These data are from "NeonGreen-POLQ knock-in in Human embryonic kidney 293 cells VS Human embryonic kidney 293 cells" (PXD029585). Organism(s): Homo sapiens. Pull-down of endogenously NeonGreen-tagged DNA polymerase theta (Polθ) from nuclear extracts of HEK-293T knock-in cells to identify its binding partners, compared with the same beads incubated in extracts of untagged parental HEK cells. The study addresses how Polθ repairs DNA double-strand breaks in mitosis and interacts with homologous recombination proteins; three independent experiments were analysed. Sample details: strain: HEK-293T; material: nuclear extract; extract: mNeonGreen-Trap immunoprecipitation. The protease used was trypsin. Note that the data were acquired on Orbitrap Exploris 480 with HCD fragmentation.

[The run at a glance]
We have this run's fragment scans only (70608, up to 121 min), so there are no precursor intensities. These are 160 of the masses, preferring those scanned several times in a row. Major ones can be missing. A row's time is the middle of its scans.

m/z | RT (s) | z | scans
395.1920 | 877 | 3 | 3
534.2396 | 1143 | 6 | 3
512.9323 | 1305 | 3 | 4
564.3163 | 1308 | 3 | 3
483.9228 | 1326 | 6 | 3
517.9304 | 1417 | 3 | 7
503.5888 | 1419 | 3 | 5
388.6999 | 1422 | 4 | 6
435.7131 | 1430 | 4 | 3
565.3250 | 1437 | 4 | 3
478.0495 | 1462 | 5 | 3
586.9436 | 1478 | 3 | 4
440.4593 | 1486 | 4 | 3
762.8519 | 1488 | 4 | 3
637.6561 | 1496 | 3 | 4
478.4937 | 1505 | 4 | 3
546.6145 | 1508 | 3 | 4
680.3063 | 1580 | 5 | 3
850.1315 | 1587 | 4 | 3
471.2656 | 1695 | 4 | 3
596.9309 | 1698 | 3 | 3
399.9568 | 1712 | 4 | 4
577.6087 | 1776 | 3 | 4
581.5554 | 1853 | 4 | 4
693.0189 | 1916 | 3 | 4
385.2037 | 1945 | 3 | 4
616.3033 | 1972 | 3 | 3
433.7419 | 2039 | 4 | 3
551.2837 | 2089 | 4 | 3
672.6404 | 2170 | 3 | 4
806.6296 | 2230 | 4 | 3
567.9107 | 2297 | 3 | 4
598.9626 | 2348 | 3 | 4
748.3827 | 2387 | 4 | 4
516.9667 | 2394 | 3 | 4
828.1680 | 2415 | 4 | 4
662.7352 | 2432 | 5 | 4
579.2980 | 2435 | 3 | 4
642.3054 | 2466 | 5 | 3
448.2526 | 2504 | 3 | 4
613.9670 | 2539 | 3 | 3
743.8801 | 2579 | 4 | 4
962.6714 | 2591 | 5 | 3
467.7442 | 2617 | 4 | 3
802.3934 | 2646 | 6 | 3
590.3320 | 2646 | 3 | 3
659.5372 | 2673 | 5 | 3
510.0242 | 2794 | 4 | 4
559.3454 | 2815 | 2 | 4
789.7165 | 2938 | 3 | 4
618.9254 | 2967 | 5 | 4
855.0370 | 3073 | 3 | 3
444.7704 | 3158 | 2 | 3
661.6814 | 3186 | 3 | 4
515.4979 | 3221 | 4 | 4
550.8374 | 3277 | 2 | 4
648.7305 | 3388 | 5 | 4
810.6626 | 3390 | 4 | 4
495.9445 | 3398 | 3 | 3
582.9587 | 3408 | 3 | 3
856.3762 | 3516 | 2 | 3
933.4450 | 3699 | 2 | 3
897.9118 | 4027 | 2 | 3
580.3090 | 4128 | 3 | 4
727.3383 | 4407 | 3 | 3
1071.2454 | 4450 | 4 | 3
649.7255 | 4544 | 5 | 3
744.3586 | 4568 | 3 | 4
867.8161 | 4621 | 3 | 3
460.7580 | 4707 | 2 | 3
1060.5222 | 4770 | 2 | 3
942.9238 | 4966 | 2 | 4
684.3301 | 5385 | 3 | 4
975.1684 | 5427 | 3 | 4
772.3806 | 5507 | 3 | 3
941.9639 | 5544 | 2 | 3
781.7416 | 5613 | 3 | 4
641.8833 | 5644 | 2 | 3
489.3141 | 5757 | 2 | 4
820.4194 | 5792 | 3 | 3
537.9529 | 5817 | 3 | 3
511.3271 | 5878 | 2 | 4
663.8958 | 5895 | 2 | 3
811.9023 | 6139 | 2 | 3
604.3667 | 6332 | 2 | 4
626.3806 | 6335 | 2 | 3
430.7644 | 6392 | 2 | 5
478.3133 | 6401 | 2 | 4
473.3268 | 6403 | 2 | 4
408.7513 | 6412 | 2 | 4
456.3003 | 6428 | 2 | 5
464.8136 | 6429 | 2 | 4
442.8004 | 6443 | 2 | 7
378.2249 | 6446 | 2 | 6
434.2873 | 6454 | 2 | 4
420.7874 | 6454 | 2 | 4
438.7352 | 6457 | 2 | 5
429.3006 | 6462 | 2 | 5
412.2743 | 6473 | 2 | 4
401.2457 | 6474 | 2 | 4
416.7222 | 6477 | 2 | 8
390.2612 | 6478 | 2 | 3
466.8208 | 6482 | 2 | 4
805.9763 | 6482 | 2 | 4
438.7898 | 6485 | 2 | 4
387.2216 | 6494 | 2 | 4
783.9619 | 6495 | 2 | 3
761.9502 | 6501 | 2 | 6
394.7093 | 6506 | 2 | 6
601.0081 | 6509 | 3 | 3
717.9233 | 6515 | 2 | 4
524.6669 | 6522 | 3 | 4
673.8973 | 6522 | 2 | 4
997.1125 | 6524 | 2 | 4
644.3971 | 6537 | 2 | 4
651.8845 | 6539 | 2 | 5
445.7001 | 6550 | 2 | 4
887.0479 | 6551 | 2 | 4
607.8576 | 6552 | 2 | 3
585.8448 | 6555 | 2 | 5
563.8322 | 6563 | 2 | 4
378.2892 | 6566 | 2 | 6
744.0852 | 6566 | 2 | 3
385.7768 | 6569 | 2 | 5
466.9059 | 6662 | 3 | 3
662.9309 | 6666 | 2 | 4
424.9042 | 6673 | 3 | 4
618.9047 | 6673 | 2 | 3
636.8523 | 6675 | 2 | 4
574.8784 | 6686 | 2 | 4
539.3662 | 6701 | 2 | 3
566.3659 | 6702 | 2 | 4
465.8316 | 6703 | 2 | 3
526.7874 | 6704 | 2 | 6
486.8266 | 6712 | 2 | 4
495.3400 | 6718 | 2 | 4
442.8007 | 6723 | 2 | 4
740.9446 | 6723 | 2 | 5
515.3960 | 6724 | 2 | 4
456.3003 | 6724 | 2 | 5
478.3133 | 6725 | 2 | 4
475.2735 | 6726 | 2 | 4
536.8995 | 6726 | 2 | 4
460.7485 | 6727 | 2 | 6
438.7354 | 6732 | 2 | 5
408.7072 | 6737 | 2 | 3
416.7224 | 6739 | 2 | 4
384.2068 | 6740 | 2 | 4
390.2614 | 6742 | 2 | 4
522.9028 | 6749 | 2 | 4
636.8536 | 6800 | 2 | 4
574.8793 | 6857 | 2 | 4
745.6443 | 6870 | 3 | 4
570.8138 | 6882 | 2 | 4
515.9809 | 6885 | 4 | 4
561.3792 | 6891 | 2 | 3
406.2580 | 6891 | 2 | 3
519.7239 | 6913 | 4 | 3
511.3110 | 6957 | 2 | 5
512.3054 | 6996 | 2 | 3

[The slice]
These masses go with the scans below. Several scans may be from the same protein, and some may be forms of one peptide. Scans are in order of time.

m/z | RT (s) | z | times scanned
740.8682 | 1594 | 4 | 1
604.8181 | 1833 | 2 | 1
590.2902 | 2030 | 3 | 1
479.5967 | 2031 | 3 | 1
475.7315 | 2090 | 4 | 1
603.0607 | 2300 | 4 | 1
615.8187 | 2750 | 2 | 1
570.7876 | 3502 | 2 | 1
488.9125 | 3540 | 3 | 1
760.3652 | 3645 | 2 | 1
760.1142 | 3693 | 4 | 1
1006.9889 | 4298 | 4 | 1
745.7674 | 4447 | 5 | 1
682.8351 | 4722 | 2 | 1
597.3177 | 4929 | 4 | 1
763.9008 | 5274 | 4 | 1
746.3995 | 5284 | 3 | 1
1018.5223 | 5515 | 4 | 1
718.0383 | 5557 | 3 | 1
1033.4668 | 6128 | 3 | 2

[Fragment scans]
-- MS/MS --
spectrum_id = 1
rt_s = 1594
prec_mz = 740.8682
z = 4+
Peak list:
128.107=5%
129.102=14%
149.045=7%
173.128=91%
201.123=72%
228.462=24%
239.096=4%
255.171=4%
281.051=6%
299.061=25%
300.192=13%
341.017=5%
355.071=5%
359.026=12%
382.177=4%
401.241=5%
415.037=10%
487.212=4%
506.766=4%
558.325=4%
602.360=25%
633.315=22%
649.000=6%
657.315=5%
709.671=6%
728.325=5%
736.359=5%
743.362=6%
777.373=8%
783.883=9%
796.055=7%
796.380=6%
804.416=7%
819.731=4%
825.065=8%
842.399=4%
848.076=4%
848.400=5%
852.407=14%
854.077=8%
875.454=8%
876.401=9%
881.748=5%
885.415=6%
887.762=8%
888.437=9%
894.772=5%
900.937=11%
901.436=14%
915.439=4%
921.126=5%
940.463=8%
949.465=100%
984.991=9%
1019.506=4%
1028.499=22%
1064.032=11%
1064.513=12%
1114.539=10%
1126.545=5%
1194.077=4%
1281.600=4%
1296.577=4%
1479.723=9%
Best hit: SIVTSSGTTASAPPHSPGQAGGHASDTRPTK (prob. 99%)
Protein: Tubulin epsilon and delta complex protein 2 (TEDC2, Q7L2K0)
Matched peaks: 949.465: y19 2+; 173.128: a2; 201.123: b2; 602.360: y5; 633.315: y19 3+; 1028.499: y21 2+; 901.436: y18 2+ isotope; 129.102: y1-H2O; 852.407: y17 2+; 300.192: b3; 1064.032: y22 2+; 900.937: y18 2+; 1114.539: y23 2+; 783.883: y16 2+; 1479.723: y15; 984.991: y20 2+; 887.762: y28 3+; 940.463: y19-H2O 2+; 854.077: y27 3+; 875.454: y8; 825.065: y26 3+; 796.055: y25 3+; 804.416: y7; 743.362: y23 3+; 709.671: y22 3+; 736.359: prec-H2O 4+; 401.241: b4; 1126.545: y11; 1019.506: y21-H2O 2+; 506.766: y9 2+

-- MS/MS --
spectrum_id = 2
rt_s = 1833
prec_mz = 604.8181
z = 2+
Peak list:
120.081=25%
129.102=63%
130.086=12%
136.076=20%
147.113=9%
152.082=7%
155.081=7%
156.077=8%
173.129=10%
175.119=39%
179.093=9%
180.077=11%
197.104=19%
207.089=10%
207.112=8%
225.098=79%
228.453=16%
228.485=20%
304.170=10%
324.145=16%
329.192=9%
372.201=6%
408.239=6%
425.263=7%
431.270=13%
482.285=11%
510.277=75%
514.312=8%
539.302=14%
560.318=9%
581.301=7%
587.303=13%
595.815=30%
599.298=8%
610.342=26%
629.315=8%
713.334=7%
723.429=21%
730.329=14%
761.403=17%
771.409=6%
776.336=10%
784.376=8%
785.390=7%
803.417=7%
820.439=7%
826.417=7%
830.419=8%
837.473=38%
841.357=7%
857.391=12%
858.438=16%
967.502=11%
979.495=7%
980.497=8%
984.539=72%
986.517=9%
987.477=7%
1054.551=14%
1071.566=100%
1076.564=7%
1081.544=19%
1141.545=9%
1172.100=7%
Best hit: HSFNLANHLR (prob. 99%)
Protein: Flt3-interacting zinc finger protein 1 (FIZ1, Q96SL8)
Matched peaks: 1071.566: y9; 225.098: b2; 984.539: y8; 175.119: y1; 837.473: y7; 595.815: prec-H2O 2+; 610.342: y5; 120.081: Imm-F; 723.429: y6; 197.104: a2; 1054.551: y9-NH3; 539.302: y4; 967.502: y8-NH3; 207.089: b2-H2O; 784.376: b7; 599.298: b5; 820.439: y7-NH3; 425.263: y3; 408.239: y3-NH3

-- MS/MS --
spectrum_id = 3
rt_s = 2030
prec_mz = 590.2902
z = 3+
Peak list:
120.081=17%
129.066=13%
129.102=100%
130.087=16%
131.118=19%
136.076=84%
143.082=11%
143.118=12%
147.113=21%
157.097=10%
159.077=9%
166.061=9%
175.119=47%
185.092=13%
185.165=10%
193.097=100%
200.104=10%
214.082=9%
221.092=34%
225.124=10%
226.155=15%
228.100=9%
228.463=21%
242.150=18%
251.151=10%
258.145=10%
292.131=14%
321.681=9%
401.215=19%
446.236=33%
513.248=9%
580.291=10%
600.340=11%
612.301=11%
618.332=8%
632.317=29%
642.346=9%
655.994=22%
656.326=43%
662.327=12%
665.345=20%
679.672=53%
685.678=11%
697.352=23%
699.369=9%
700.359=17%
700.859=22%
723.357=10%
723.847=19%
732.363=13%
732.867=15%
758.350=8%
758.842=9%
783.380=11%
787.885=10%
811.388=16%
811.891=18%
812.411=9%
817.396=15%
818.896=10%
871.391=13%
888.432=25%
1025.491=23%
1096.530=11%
Best hit: IQQGM[Oxidation]VAHACNPNTLR (prob. 90%)
Protein: Zinc finger protein 714 (ZNF714, Q96N38)
Matched peaks: 175.119: y1; 888.432: y8; 1025.491: y9; 697.352: y6-NH3; 242.150: b2; 817.396: y7; 600.340: y5; 1096.530: y10; 225.124: b2-NH3; 513.248: y9 2+

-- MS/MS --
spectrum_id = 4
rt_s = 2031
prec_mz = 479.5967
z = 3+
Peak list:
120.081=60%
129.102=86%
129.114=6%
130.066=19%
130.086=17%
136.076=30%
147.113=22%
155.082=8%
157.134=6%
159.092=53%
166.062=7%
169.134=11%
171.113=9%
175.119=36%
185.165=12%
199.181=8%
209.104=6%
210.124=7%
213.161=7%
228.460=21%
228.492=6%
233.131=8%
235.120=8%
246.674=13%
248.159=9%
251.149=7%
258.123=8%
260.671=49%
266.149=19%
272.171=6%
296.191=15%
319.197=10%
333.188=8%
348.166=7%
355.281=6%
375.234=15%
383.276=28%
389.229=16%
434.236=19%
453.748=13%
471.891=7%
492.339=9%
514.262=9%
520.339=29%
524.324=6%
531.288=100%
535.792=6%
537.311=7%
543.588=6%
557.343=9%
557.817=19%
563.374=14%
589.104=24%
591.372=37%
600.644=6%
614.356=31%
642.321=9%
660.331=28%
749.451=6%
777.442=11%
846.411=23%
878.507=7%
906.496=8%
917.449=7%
Best hit: RLLHAWEPTGTR (prob. 99%)
Protein: Tubulin epsilon and delta complex protein 2 (TEDC2, Q7L2K0)
Matched peaks: 531.288: y5; 159.092: Imm-W; 260.671: b4 2+; 591.372: b5; 175.119: y1; 520.339: b4; 383.276: b3; 660.331: y6; 846.411: y7; 266.149: y5 2+; 434.236: y4; 389.229: b6 2+; 296.191: b5 2+; 563.374: a5; 453.748: b7 2+; 642.321: y6-H2O; 492.339: a4; 514.262: y5-NH3; 906.496: b7; 333.188: y3; 258.123: internal AW; 251.149: internal LH; 917.449: y8; 129.114: a1; 209.104: internal HA; 355.281: a3

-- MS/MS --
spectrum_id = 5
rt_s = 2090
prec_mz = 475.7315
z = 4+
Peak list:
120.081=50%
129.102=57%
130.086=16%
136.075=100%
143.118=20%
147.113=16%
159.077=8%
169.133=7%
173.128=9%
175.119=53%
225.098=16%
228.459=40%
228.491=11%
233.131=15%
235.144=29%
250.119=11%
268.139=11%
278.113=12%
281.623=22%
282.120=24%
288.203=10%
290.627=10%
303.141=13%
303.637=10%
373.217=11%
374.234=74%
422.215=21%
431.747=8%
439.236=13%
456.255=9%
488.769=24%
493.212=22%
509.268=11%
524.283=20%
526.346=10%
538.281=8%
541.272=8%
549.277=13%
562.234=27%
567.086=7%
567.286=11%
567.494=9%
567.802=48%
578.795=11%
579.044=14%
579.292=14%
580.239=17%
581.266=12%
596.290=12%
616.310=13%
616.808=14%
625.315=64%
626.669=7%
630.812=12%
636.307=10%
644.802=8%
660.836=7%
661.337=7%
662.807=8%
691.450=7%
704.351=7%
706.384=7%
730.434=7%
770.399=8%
Best hit: HSGPNSADSANDGFVRLR (prob. 99%)
Protein: Heterogeneous nuclear ribonucleoprotein F (HNRNPF, P52597)
Matched peaks: 374.234: y6 2+; 625.315: y11 2+; 175.119: y1; 120.081: Imm-F; 567.802: y10 2+; 562.234: b6-H2O; 282.120: b3; 488.769: y8 2+; 493.212: b5; 281.623: b6-H2O 2+; 524.283: y9 2+; 225.098: b2; 616.808: y11-NH3 2+; 616.310: y11-H2O 2+; 290.627: b6 2+; 526.346: y4-NH3; 288.203: y2; 159.077: internal SA; 431.747: y7 2+; 704.351: y13 2+; 661.337: y12 2+ isotope; 660.836: y12 2+; 730.434: y6-NH3

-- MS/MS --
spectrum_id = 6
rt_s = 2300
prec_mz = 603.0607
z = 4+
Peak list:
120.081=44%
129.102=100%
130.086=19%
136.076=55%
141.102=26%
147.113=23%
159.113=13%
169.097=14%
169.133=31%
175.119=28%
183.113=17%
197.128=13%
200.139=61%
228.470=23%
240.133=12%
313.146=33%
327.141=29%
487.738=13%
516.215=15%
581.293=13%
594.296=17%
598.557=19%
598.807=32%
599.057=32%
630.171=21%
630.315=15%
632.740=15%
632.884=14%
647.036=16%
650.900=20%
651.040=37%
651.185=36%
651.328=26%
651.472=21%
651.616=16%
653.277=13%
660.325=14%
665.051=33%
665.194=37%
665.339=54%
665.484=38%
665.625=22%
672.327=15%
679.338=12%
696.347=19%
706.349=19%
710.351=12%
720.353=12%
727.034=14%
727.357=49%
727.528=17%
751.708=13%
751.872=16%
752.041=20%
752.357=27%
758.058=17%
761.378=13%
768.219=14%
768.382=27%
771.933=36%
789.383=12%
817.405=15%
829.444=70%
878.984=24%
Best hit: HSQYHVDGSLEKDRTLTPLGR (prob. 90%)
Protein: Serine/threonine-protein phosphatase PGAM5, mitochondrial (PGAM5, Q96HS1)
Matched peaks: 829.444: y15 2+; 136.076: Imm-Y; 771.933: y14 2+; 598.807: prec-NH3 4+; 599.057: prec-NH3 4+ isotope; 327.141: b5 2+; 175.119: y1; 878.984: y16 2+; 598.557: prec-H2O 4+; 758.058: y20 3+; 516.215: b4; 653.277: b5

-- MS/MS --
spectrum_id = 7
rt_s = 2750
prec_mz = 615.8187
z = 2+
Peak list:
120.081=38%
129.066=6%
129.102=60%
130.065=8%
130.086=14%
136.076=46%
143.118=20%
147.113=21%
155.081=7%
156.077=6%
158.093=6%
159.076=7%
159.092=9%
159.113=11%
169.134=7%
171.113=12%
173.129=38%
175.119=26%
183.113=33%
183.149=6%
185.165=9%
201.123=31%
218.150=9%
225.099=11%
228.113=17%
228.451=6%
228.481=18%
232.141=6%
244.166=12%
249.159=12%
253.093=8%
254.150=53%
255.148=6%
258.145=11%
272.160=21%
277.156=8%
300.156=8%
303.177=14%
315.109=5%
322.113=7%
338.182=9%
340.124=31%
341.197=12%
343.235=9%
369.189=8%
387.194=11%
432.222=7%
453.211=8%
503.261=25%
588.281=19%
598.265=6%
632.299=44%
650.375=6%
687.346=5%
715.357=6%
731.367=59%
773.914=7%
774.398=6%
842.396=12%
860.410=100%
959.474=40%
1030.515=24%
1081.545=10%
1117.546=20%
Best hit: LSAVEVEAEAGR (prob. 99%)
Protein: Tubulin epsilon and delta complex protein 2 (TEDC2, Q7L2K0)
Matched peaks: 860.410: y8; 731.367: y7; 254.150: b3-H2O; 632.299: y6; 959.474: y9; 173.129: a2; 183.113: b2-H2O; 201.123: b2; 175.119: y1; 503.261: y5; 1030.515: y10; 272.160: b3; 143.118: internal AV-CO; 1117.546: y11; 303.177: y3; 842.396: y8-H2O; 244.166: a3; 171.113: internal AV; 258.145: internal SAV; 300.156: internal AVE; 159.076: internal SA; 432.222: y4; 158.093: y1-NH3; 129.066: internal AG; 232.141: y2

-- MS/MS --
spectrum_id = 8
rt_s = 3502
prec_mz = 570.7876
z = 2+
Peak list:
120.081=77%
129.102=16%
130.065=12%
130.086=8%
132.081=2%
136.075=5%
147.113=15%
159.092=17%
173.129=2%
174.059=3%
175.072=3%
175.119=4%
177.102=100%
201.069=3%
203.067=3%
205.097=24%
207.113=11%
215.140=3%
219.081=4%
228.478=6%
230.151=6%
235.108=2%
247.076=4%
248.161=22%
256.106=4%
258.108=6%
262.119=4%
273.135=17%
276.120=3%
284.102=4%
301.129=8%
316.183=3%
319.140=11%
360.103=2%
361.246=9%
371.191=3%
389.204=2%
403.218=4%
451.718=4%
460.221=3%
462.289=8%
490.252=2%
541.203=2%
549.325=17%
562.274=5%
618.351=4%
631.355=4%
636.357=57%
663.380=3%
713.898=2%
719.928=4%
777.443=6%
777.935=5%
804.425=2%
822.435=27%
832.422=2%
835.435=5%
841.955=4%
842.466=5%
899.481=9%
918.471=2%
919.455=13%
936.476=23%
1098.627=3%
Best hit: GFNWSSTLTK (prob. 99%)
Protein: Zinc finger protein 714 (ZNF714, Q96N38) (or a close relative)
Matched peaks: 177.102: a2; 120.081: Imm-F; 636.357: y6; 822.435: y7; 205.097: b2; 936.476: y8; 248.161: y2; 549.325: y5; 159.092: Imm-W; 129.102: y1-H2O; 147.113: y1; 919.455: y8-NH3; 319.140: b3; 361.246: y3; 130.086: y1-NH3; 301.129: b3-H2O; 462.289: y4; 258.108: internal SST-H2O; 230.151: y2-H2O; 562.274: prec-NH3 2+; 618.351: y6-H2O; 403.218: internal STLT; 262.119: internal FN; 175.072: internal SS; 276.120: internal SST; 215.140: internal TL; 804.425: y7-H2O; 389.204: internal SSTL; 918.471: y8-H2O

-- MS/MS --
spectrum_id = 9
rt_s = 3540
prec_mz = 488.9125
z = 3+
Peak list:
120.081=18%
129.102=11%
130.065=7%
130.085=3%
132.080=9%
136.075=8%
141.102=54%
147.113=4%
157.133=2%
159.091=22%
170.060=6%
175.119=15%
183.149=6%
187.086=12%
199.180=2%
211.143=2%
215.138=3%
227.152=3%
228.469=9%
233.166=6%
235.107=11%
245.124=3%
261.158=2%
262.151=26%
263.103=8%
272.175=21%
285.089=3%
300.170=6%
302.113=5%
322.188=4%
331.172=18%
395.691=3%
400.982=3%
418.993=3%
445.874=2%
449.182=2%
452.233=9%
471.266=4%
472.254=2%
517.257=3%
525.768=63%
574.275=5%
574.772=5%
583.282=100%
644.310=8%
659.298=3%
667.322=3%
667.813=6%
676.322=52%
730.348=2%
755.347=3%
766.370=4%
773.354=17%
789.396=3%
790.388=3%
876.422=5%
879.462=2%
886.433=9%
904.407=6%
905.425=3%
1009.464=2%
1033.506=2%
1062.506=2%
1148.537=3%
Best hit: LWDFIENRESR (prob. 99%)
Protein: E3 ubiquitin-protein ligase makorin-2 (MKRN2, Q9H000)
Matched peaks: 583.282: y9 2+; 525.768: y8 2+; 676.322: y10 2+; 262.151: y2; 159.091: Imm-W; 272.175: a2; 120.081: Imm-F; 331.172: y5 2+; 773.354: y6-NH3; 175.119: y1; 235.107: internal DF-CO; 886.433: y7-NH3; 452.233: y7 2+; 263.103: internal DF; 644.310: y5-NH3; 300.170: b2; 667.813: y10-NH3 2+; 233.166: internal FI-CO; 574.772: y9-NH3 2+; 574.275: y9-H2O 2+; 302.113: internal WD; 1148.537: y9-NH3; 517.257: y8-NH3 2+; 395.691: y6 2+; 667.322: y10-H2O 2+; 245.124: y2-NH3; 449.182: internal WDF; 261.158: internal FI; 1033.506: y8-NH3

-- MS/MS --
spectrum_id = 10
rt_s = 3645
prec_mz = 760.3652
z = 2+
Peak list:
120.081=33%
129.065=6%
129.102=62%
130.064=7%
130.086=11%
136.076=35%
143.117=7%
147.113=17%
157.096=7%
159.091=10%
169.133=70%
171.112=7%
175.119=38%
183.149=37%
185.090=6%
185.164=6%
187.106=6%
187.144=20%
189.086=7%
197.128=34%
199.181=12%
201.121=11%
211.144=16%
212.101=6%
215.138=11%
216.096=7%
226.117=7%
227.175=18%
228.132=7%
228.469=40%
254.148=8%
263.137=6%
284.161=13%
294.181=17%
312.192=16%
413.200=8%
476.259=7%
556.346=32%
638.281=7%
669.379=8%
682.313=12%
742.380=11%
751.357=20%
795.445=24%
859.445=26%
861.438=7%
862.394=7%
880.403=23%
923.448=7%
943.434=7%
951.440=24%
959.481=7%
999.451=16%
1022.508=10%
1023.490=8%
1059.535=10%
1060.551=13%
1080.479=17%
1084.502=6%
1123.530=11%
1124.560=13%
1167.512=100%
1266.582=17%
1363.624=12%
Best hit: GVPVSEAECTAMGLR (prob. 99%)
Protein: Mitochondrial amidoxime-reducing component 1 (MTARC1, Q5VT66) (or a close relative)
Matched peaks: 1167.512: y11; 129.102: a2; 175.119: y1; 951.440: y9; 880.403: y8; 751.357: y7; 1266.582: y12; 1080.479: y10; 284.161: internal PVS; 682.313: y13 2+; 1363.624: y13; 254.148: b3; 413.200: internal PVSE; 862.394: y8-H2O; 476.259: y4; 157.096: b2

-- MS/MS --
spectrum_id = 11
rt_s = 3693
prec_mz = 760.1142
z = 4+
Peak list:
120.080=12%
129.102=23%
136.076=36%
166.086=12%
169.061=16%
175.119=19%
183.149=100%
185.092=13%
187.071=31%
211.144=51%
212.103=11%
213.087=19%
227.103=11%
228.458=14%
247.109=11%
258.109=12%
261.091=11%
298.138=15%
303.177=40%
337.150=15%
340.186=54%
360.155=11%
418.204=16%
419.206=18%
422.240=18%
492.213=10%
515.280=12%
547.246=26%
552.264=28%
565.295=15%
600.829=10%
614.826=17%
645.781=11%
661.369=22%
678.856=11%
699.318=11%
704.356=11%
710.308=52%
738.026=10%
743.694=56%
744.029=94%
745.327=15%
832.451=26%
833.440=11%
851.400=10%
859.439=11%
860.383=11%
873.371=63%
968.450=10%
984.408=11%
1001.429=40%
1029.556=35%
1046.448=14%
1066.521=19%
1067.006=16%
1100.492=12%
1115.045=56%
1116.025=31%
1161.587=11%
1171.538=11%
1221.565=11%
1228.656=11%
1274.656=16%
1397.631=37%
Best hit: EGAPIEPDPPVSHWKPEAVQYYEDGAR (prob. 99%)
Protein: Serine/threonine-protein phosphatase PGAM5, mitochondrial (PGAM5, Q96HS1)
Matched peaks: 183.149: internal PI-CO; 744.029: y19 3+ isotope; 873.371: y7; 1115.045: y19 2+; 743.694: y19 3+; 340.186: internal PIE; 710.308: y6; 211.144: internal PI; 303.177: y3; 1001.429: y8; 1397.631: y12; 136.076: Imm-Y; 187.071: b2; 552.264: internal PIEPD; 547.246: y5; 175.119: y1; 213.087: internal PD; 1066.521: y18 2+; 418.204: y4; 169.061: b2-H2O; 337.150: b4-H2O; 298.138: internal PEA; 185.092: internal PD-CO; 258.109: b3; 1100.492: y9; 984.408: y8-NH3; 699.318: y12 2+; 227.103: internal EP; 1171.538: y10; 492.213: y8-H2O 2+; 968.450: y16 2+

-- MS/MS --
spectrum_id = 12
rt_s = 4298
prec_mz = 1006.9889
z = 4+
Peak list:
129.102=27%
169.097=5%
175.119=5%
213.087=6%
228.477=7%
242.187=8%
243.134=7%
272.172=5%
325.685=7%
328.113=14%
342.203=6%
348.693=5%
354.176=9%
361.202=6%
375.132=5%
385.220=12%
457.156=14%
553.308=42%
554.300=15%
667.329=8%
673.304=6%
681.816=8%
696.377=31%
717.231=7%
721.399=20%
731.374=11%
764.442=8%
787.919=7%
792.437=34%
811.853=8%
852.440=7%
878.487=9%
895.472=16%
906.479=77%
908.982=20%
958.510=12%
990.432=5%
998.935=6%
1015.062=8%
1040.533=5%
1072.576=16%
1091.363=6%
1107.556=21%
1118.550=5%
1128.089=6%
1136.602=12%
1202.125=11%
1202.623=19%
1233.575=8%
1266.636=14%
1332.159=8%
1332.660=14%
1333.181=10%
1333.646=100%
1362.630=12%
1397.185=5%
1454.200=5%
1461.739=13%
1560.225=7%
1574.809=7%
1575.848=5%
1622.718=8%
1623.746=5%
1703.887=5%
Best hit: RVEPAPAANPDDEMEMQDLVIELKPEPDAQPQQAPR (prob. 99%)
Protein: Zinc finger protein 296 (ZNF296, Q8WUU4)
Matched peaks: 1333.646: y12; 906.479: b9; 553.308: b5; 792.437: b8; 696.377: y6; 1107.556: y10; 721.399: b7; 908.982: y16 2+; 1202.623: y21 2+ isotope; 895.472: y8; 1072.576: y19 2+; 457.156: internal PDDE; 328.113: internal PDD; 1332.660: y23 2+ isotope; 1266.636: y22 2+; 1461.739: y13; 1362.630: b13; 958.510: y17 2+; 1136.602: y20 2+; 385.220: b3; 731.374: y13 2+; 1202.125: y21 2+; 878.487: a9; 354.176: internal QPQ; 667.329: y12 2+; 1015.062: y18 2+; 681.816: b13 2+; 1622.718: b15; 1332.159: y23 2+; 764.442: a8; 811.853: b15 2+; 1233.575: b12; 242.187: internal LK; 243.134: internal IE; 325.685: b6 2+; 1574.809: y14; 1560.225: y27 2+; 787.919: y14 2+; 852.440: y15 2+; 213.087: internal PD; 998.935: b18 2+; 361.202: b7 2+; 342.203: internal VIE; 1128.089: y20-NH3 2+; 673.304: b13-NH3 2+; 169.097: internal PA; 175.119: y1; 348.693: y6 2+; 1454.200: y25 2+; 272.172: y2; 1703.887: y15; 1118.550: b11; 375.132: internal MQD

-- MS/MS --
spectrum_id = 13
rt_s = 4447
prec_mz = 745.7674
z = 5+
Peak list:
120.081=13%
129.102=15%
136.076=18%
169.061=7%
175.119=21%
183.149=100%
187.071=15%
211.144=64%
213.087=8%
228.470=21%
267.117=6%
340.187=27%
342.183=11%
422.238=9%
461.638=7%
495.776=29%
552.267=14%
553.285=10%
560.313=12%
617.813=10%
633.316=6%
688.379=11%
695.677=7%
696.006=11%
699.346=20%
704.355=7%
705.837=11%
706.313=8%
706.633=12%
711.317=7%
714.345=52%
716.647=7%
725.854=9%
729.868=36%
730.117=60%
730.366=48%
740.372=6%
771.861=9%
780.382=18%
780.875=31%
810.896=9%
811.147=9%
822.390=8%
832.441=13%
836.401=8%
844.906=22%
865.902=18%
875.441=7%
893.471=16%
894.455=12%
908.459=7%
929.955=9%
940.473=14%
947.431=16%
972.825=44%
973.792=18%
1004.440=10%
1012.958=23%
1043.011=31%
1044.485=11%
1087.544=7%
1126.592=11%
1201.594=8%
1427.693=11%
Relative to scan 11, this peptide measures about 687.37 Da heavier. Recurring here: scan 11's b2 and y1. Shifted by that mass, divided by the ion's charge: scan 11's y12 2+ to 1043.011 (y18 2+ here), y19 3+ to 972.825 (y25 3+ here).
Best hit: EGAPIEPDPPVSHWKPEAVQYYEDGARIEAAFR (prob. 90%)
Protein: Serine/threonine-protein phosphatase PGAM5, mitochondrial (PGAM5, Q96HS1)
Matched peaks: 972.825: y25 3+; 1043.011: y18 2+; 780.875: y13 2+; 495.776: y9 2+; 340.187: internal PIE; 844.906: y14 2+; 175.119: y1; 699.346: y12 2+; 136.076: Imm-Y; 187.071: b2; 552.267: internal PIEPD; 940.473: y24 3+; 120.081: Imm-F; 894.455: y15 2+; 688.379: y6-H2O; 696.006: y18 3+ isotope; 553.285: y10 2+; 617.813: y11 2+; 771.861: y13-H2O 2+; 929.955: y16 2+; 836.401: y14-NH3 2+; 695.677: y18 3+; 704.355: internal PPVSHW; 1087.544: y10-H2O; 169.061: b2-H2O

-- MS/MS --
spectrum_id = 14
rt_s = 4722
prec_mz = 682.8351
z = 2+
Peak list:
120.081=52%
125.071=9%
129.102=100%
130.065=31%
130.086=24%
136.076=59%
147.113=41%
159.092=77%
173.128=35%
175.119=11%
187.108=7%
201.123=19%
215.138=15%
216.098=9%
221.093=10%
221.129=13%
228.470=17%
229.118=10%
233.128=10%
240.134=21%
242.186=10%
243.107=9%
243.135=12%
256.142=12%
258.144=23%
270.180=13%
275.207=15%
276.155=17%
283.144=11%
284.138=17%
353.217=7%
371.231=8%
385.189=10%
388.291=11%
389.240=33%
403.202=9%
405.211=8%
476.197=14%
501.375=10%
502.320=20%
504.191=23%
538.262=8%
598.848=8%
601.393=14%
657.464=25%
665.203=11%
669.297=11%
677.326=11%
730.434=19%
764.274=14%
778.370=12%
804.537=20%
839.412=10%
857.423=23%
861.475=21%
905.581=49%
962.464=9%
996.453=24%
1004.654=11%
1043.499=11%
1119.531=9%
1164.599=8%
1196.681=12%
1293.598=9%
Best hit: VCSICM[Oxidation]E[Dehydrated]VILEK (prob. 40%); else VCS[Dehydrated]ICM[Oxidation]EVILEK (prob. 25%); else something unlisted (prob. 35%)
Protein: E3 ubiquitin-protein ligase makorin-2 (MKRN2, Q9H000), if the peptide is right
Matched peaks, taking the likeliest candidate: 129.102: y1-H2O; 147.113: y1; 389.240: y3; 130.086: y1-NH3; 258.144: y2-H2O; 502.320: y4; 276.155: y2; 764.274: b7; 601.393: y5; 385.189: b4-H2O; 403.202: b4; 962.464: y8; 371.231: y3-H2O

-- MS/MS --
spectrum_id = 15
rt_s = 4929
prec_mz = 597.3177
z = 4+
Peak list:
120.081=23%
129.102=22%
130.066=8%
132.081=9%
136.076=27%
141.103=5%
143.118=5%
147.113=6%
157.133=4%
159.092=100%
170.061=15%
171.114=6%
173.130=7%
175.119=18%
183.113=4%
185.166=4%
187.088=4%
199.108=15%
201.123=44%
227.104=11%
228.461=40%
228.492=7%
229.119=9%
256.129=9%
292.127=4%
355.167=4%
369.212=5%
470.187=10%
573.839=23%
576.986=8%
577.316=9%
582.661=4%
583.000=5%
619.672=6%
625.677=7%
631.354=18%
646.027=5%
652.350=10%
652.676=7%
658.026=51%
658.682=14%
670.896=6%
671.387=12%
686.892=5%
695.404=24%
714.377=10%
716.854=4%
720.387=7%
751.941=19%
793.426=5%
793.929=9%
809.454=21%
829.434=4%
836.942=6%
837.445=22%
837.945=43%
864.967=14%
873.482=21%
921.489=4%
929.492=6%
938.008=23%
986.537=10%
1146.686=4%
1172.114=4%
Best hit: DLWPEQDIKDSFQQVILRR (prob. 99%)
Protein: Zinc finger protein 714 (ZNF714, Q96N38) (or a close relative)
Matched peaks: 159.092: Imm-W; 658.026: y16 3+; 201.123: a2; 695.404: y11 2+; 120.081: Imm-F; 573.839: y9 2+; 938.008: y15 2+; 873.482: y14 2+; 809.454: y13 2+; 751.941: y12 2+; 175.119: y1; 631.354: y10 2+; 199.108: internal PE-CO; 864.967: y14-NH3 2+; 227.104: internal PE; 986.537: y16 2+; 470.187: internal PEQD; 229.119: b2; 625.677: y15 3+; 929.492: y15-NH3 2+; 583.000: y14 3+ isotope; 686.892: y11-NH3 2+; 1146.686: y9; 582.661: y14 3+

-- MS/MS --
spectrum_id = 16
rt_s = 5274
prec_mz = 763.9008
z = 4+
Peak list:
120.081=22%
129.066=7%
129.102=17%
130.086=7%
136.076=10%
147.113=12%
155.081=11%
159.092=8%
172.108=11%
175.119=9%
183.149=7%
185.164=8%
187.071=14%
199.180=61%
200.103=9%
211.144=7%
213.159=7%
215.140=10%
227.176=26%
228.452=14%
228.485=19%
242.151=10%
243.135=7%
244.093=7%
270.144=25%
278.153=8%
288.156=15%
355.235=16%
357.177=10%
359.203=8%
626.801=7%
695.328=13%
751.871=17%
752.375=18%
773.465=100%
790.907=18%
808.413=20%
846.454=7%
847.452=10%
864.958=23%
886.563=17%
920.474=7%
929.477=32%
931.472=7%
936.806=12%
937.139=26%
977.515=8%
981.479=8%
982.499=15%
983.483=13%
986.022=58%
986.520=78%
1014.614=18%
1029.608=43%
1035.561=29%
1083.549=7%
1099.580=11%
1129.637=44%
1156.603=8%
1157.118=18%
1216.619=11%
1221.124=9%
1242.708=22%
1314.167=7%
Best hit: LLQAGEENQVLELLIHRDGEFQELMK (prob. 99%)
Protein: Mediator of RNA polymerase II transcription subunit 4 (MED4, Q9NPJ6)
Matched peaks: 986.520: y16 2+ isotope; 199.180: a2; 986.022: y16 2+; 929.477: y15 2+; 1035.561: y17 2+; 227.176: b2; 864.958: y14 2+; 120.081: Imm-F; 808.413: y13 2+; 752.375: y12 2+ isotope; 751.871: y12 2+; 129.102: y1-H2O; 355.235: b3; 983.483: b9; 695.328: y11 2+; 147.113: y1; 1099.580: y18 2+; 1221.124: y20 2+; 1156.603: y19 2+; 278.153: y2; 981.479: y8; 977.515: y16-NH3 2+; 130.086: y1-NH3; 920.474: y15-H2O 2+; 626.801: y10 2+; 1314.167: y22 2+

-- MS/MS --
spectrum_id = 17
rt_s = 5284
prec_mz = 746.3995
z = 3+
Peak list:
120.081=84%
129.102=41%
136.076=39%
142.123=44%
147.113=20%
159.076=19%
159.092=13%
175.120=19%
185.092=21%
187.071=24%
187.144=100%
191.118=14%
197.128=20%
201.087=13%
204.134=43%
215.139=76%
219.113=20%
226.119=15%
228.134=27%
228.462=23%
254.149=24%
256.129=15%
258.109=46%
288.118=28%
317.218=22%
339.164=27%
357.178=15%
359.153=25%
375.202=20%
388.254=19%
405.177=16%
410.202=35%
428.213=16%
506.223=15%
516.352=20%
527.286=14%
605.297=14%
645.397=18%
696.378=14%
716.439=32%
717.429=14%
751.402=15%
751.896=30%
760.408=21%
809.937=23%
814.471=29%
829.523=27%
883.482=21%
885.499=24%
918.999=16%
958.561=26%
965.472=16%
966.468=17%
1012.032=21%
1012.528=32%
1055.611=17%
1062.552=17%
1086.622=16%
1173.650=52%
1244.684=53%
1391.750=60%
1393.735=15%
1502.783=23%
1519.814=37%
Best hit: ITGEAFVQFASQELAEKALGK (prob. 99%)
Protein: Heterogeneous nuclear ribonucleoprotein F (HNRNPF, P52597)
Matched peaks: 187.144: a2; 120.081: Imm-F; 215.139: b2; 1391.750: y13; 1244.684: y12; 1173.650: y11; 258.109: internal QE; 204.134: y2; 129.102: y1-H2O; 1519.814: y14; 716.439: y7; 1012.528: y19 2+ isotope; 751.896: y14-NH3 2+; 288.118: internal TGE; 228.134: internal VQ; 829.523: y8; 958.561: y9; 359.153: internal TGEA; 187.071: internal GE; 254.149: b3-H2O; 809.937: y15 2+; 1502.783: y14-NH3; 317.218: y3; 1012.032: y19 2+; 760.408: y14 2+; 883.482: y16 2+; 197.128: b2-H2O; 516.352: y5; 219.113: internal AF; 375.202: internal FVQ; 147.113: y1; 159.076: internal TG; 388.254: y4; 645.397: y6; 1062.552: y20 2+; 405.177: internal GEAF; 1086.622: y10; 918.999: y17 2+; 751.402: y14-H2O 2+; 191.118: internal AF-CO; 696.378: y13 2+; 201.087: internal EA

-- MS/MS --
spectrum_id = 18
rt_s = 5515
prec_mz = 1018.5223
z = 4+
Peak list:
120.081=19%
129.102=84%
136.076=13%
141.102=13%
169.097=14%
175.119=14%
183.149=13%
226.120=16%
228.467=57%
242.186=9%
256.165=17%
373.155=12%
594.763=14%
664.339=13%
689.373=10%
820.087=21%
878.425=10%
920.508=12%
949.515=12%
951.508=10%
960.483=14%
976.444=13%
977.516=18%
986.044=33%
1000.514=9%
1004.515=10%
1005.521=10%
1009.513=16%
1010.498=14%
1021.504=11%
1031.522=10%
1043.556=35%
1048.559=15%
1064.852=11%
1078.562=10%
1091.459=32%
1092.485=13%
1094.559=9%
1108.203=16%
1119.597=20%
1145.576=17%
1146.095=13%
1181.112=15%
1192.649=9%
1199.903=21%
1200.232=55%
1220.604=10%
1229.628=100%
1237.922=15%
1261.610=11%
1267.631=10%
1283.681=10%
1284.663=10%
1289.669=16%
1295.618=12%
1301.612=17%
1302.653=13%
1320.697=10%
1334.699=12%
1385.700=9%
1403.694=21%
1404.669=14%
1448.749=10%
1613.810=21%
Best hit: ALKPPPGPETNGEDPLPACTPSPQDLKELEFLTQALEK (prob. 60%); else something unlisted (prob. 40%)
Protein: Tubulin epsilon and delta complex protein 2 (TEDC2, Q7L2K0), if the peptide is right
Matched peaks: 1229.628: y22 2+; 129.102: y1-H2O; 1043.556: y18 2+; 986.044: y17-H2O 2+; 820.087: y22 3+; 1613.810: b16; 1403.694: b14; 120.081: Imm-F; 1145.576: y20 2+; 1181.112: y21 2+; 373.155: internal PACT; 1334.699: y24 2+; 1220.604: y22-H2O 2+; 1078.562: y9; 951.508: y16 2+; 1320.697: y11; 689.373: y6

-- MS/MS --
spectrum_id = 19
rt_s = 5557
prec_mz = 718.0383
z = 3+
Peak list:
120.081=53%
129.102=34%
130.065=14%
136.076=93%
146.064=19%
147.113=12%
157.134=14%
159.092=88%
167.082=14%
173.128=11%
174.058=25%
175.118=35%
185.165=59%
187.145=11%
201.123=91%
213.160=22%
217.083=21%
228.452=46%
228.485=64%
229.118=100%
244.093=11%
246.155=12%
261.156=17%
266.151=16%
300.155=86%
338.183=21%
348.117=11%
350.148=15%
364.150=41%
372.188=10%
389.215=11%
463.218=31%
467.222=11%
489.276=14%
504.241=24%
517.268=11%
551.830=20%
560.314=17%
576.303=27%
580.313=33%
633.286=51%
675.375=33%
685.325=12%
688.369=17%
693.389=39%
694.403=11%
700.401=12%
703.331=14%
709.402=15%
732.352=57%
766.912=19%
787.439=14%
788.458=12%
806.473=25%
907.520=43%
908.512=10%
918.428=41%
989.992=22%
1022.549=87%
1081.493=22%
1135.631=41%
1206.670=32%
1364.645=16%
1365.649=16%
Best hit: VISEFVIPSVYWVEDQNK (prob. 99%)
Protein: E3 ubiquitin-protein ligase makorin-2 (MKRN2, Q9H000)
Matched peaks: 136.076: Imm-Y; 159.092: Imm-W; 185.165: a2; 732.352: y6; 120.081: Imm-F; 633.286: y5; 364.150: internal SEF; 918.428: y7; 129.102: y1-H2O; 675.375: b6; 463.218: internal SEFV; 576.303: b5; 504.241: y4; 1081.493: y8; 213.160: b2; 261.156: y2; 1365.649: y11 isotope; 1364.645: y11; 147.113: y1; 788.458: b7; 389.215: y3; 372.188: y3-NH3

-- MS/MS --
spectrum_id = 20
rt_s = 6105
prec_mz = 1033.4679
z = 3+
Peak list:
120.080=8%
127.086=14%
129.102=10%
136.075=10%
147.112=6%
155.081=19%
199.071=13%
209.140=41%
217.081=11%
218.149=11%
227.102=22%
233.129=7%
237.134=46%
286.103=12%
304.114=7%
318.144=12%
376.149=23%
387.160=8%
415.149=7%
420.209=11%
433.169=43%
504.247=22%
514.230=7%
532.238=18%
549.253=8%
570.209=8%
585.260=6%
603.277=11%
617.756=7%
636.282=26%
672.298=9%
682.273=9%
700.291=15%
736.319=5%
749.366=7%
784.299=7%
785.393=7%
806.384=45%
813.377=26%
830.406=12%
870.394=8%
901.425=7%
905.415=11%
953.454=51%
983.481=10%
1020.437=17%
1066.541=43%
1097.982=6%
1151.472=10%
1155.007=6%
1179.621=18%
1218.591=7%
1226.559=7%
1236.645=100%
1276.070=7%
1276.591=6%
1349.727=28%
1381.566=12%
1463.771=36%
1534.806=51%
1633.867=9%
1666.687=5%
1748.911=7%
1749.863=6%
Best hit: HVPNNEDVDMTELGDLFMHLSGVESSEP (prob. 90%)
Protein: E3 ubiquitin-protein ligase makorin-2 (MKRN2, Q9H000)
Matched peaks: 237.134: b2; 209.140: a2; 227.102: y2-H2O; 1020.437: b9; 1381.566: b12; 905.415: b8; 1151.472: b10; 682.273: b12-H2O 2+; 120.080: Imm-F; 1276.070: b23 2+; 1226.559: b22 2+; 617.756: b11-H2O 2+; 1097.982: b19 2+; 1666.687: b15
Likely also present: GPYDVANLGLLFGLSESDAK/2 at m/z 1033.53, with 147.112: y1; 155.081: b2; 218.149: y2; 318.144: b3; 420.209: y4; 433.169: b4; 532.238: b5; 549.253: y5; 603.277: b6; 636.282: y6; 749.366: y7; 806.384: y8; 830.406: b8; 953.454: y9; 1066.541: y10; 1179.621: y11; 1236.645: y12; 1349.727: y13; 1463.771: y14; 1534.806: y15; 1633.867: y16; 1748.911: y17

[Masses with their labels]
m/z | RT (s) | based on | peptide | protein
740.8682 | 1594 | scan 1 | SIVTSSGTTASAPPHSPGQAGGHASDTRPTK | TEDC2
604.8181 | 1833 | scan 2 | HSFNLANHLR | FIZ1
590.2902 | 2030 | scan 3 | IQQGM[Oxidation]VAHACNPNTLR | ZNF714
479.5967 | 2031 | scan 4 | RLLHAWEPTGTR | TEDC2
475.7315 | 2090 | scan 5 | HSGPNSADSANDGFVRLR | HNRNPF
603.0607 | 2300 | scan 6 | HSQYHVDGSLEKDRTLTPLGR | PGAM5
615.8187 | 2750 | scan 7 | LSAVEVEAEAGR | TEDC2
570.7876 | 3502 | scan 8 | GFNWSSTLTK | ZNF714 (or a close relative)
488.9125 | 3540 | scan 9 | LWDFIENRESR | MKRN2
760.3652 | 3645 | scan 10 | GVPVSEAECTAMGLR | MTARC1 (or a close relative)
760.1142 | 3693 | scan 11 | EGAPIEPDPPVSHWKPEAVQYYEDGAR | PGAM5
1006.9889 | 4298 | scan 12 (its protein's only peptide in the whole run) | RVEPAPAANPDDEMEMQDLVIELKPEPDAQPQQAPR | ZNF296 (rests on one peptide)
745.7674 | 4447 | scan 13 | EGAPIEPDPPVSHWKPEAVQYYEDGARIEAAFR | PGAM5
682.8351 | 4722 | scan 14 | VCSICM[Oxidation]E[Dehydrated]VILEK (only a guess) | MKRN2, if the peptide is right
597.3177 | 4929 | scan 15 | DLWPEQDIKDSFQQVILRR | ZNF714 (or a close relative)
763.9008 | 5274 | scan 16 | LLQAGEENQVLELLIHRDGEFQELMK | MED4
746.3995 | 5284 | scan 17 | ITGEAFVQFASQELAEKALGK | HNRNPF
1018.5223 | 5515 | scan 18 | ALKPPPGPETNGEDPLPACTPSPQDLKELEFLTQALEK (uncertain) | TEDC2, if the peptide is right
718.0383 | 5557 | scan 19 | VISEFVIPSVYWVEDQNK | MKRN2
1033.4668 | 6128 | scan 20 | HVPNNEDVDMTELGDLFMHLSGVESSEP | MKRN2

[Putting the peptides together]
- Scans 1, 4 and 7: 3 peptides of Tubulin epsilon and delta complex protein 2 (TEDC2, Q7L2K0). These scans cover residues 37-48, 110-140 and 258-269 of its 433 residues. Scan 18 may belong here too.
- Scans 3, 8 and 15: 3 peptides of Zinc finger protein 714 (ZNF714, Q96N38). These scans cover residues 56-74, 320-329 and 501-516 of its 554 residues. 2 of the peptides could also come from a close relative.
- Scans 5 and 17: 2 peptides of Heterogeneous nuclear ribonucleoprotein F (HNRNPF, P52597). These scans cover residues 99-116 and 151-171 of its 415 residues.
- Scans 6, 11 and 13: 3 peptides of Serine/threonine-protein phosphatase PGAM5, mitochondrial (PGAM5, Q96HS1). These scans cover residues 105-125 and 177-209 of its 289 residues.
- Scans 9, 19 and 20: 3 peptides of E3 ubiquitin-protein ligase makorin-2 (MKRN2, Q9H000). These scans cover residues 293-310 and 378-416 of its 416 residues. Scan 14 may belong here too.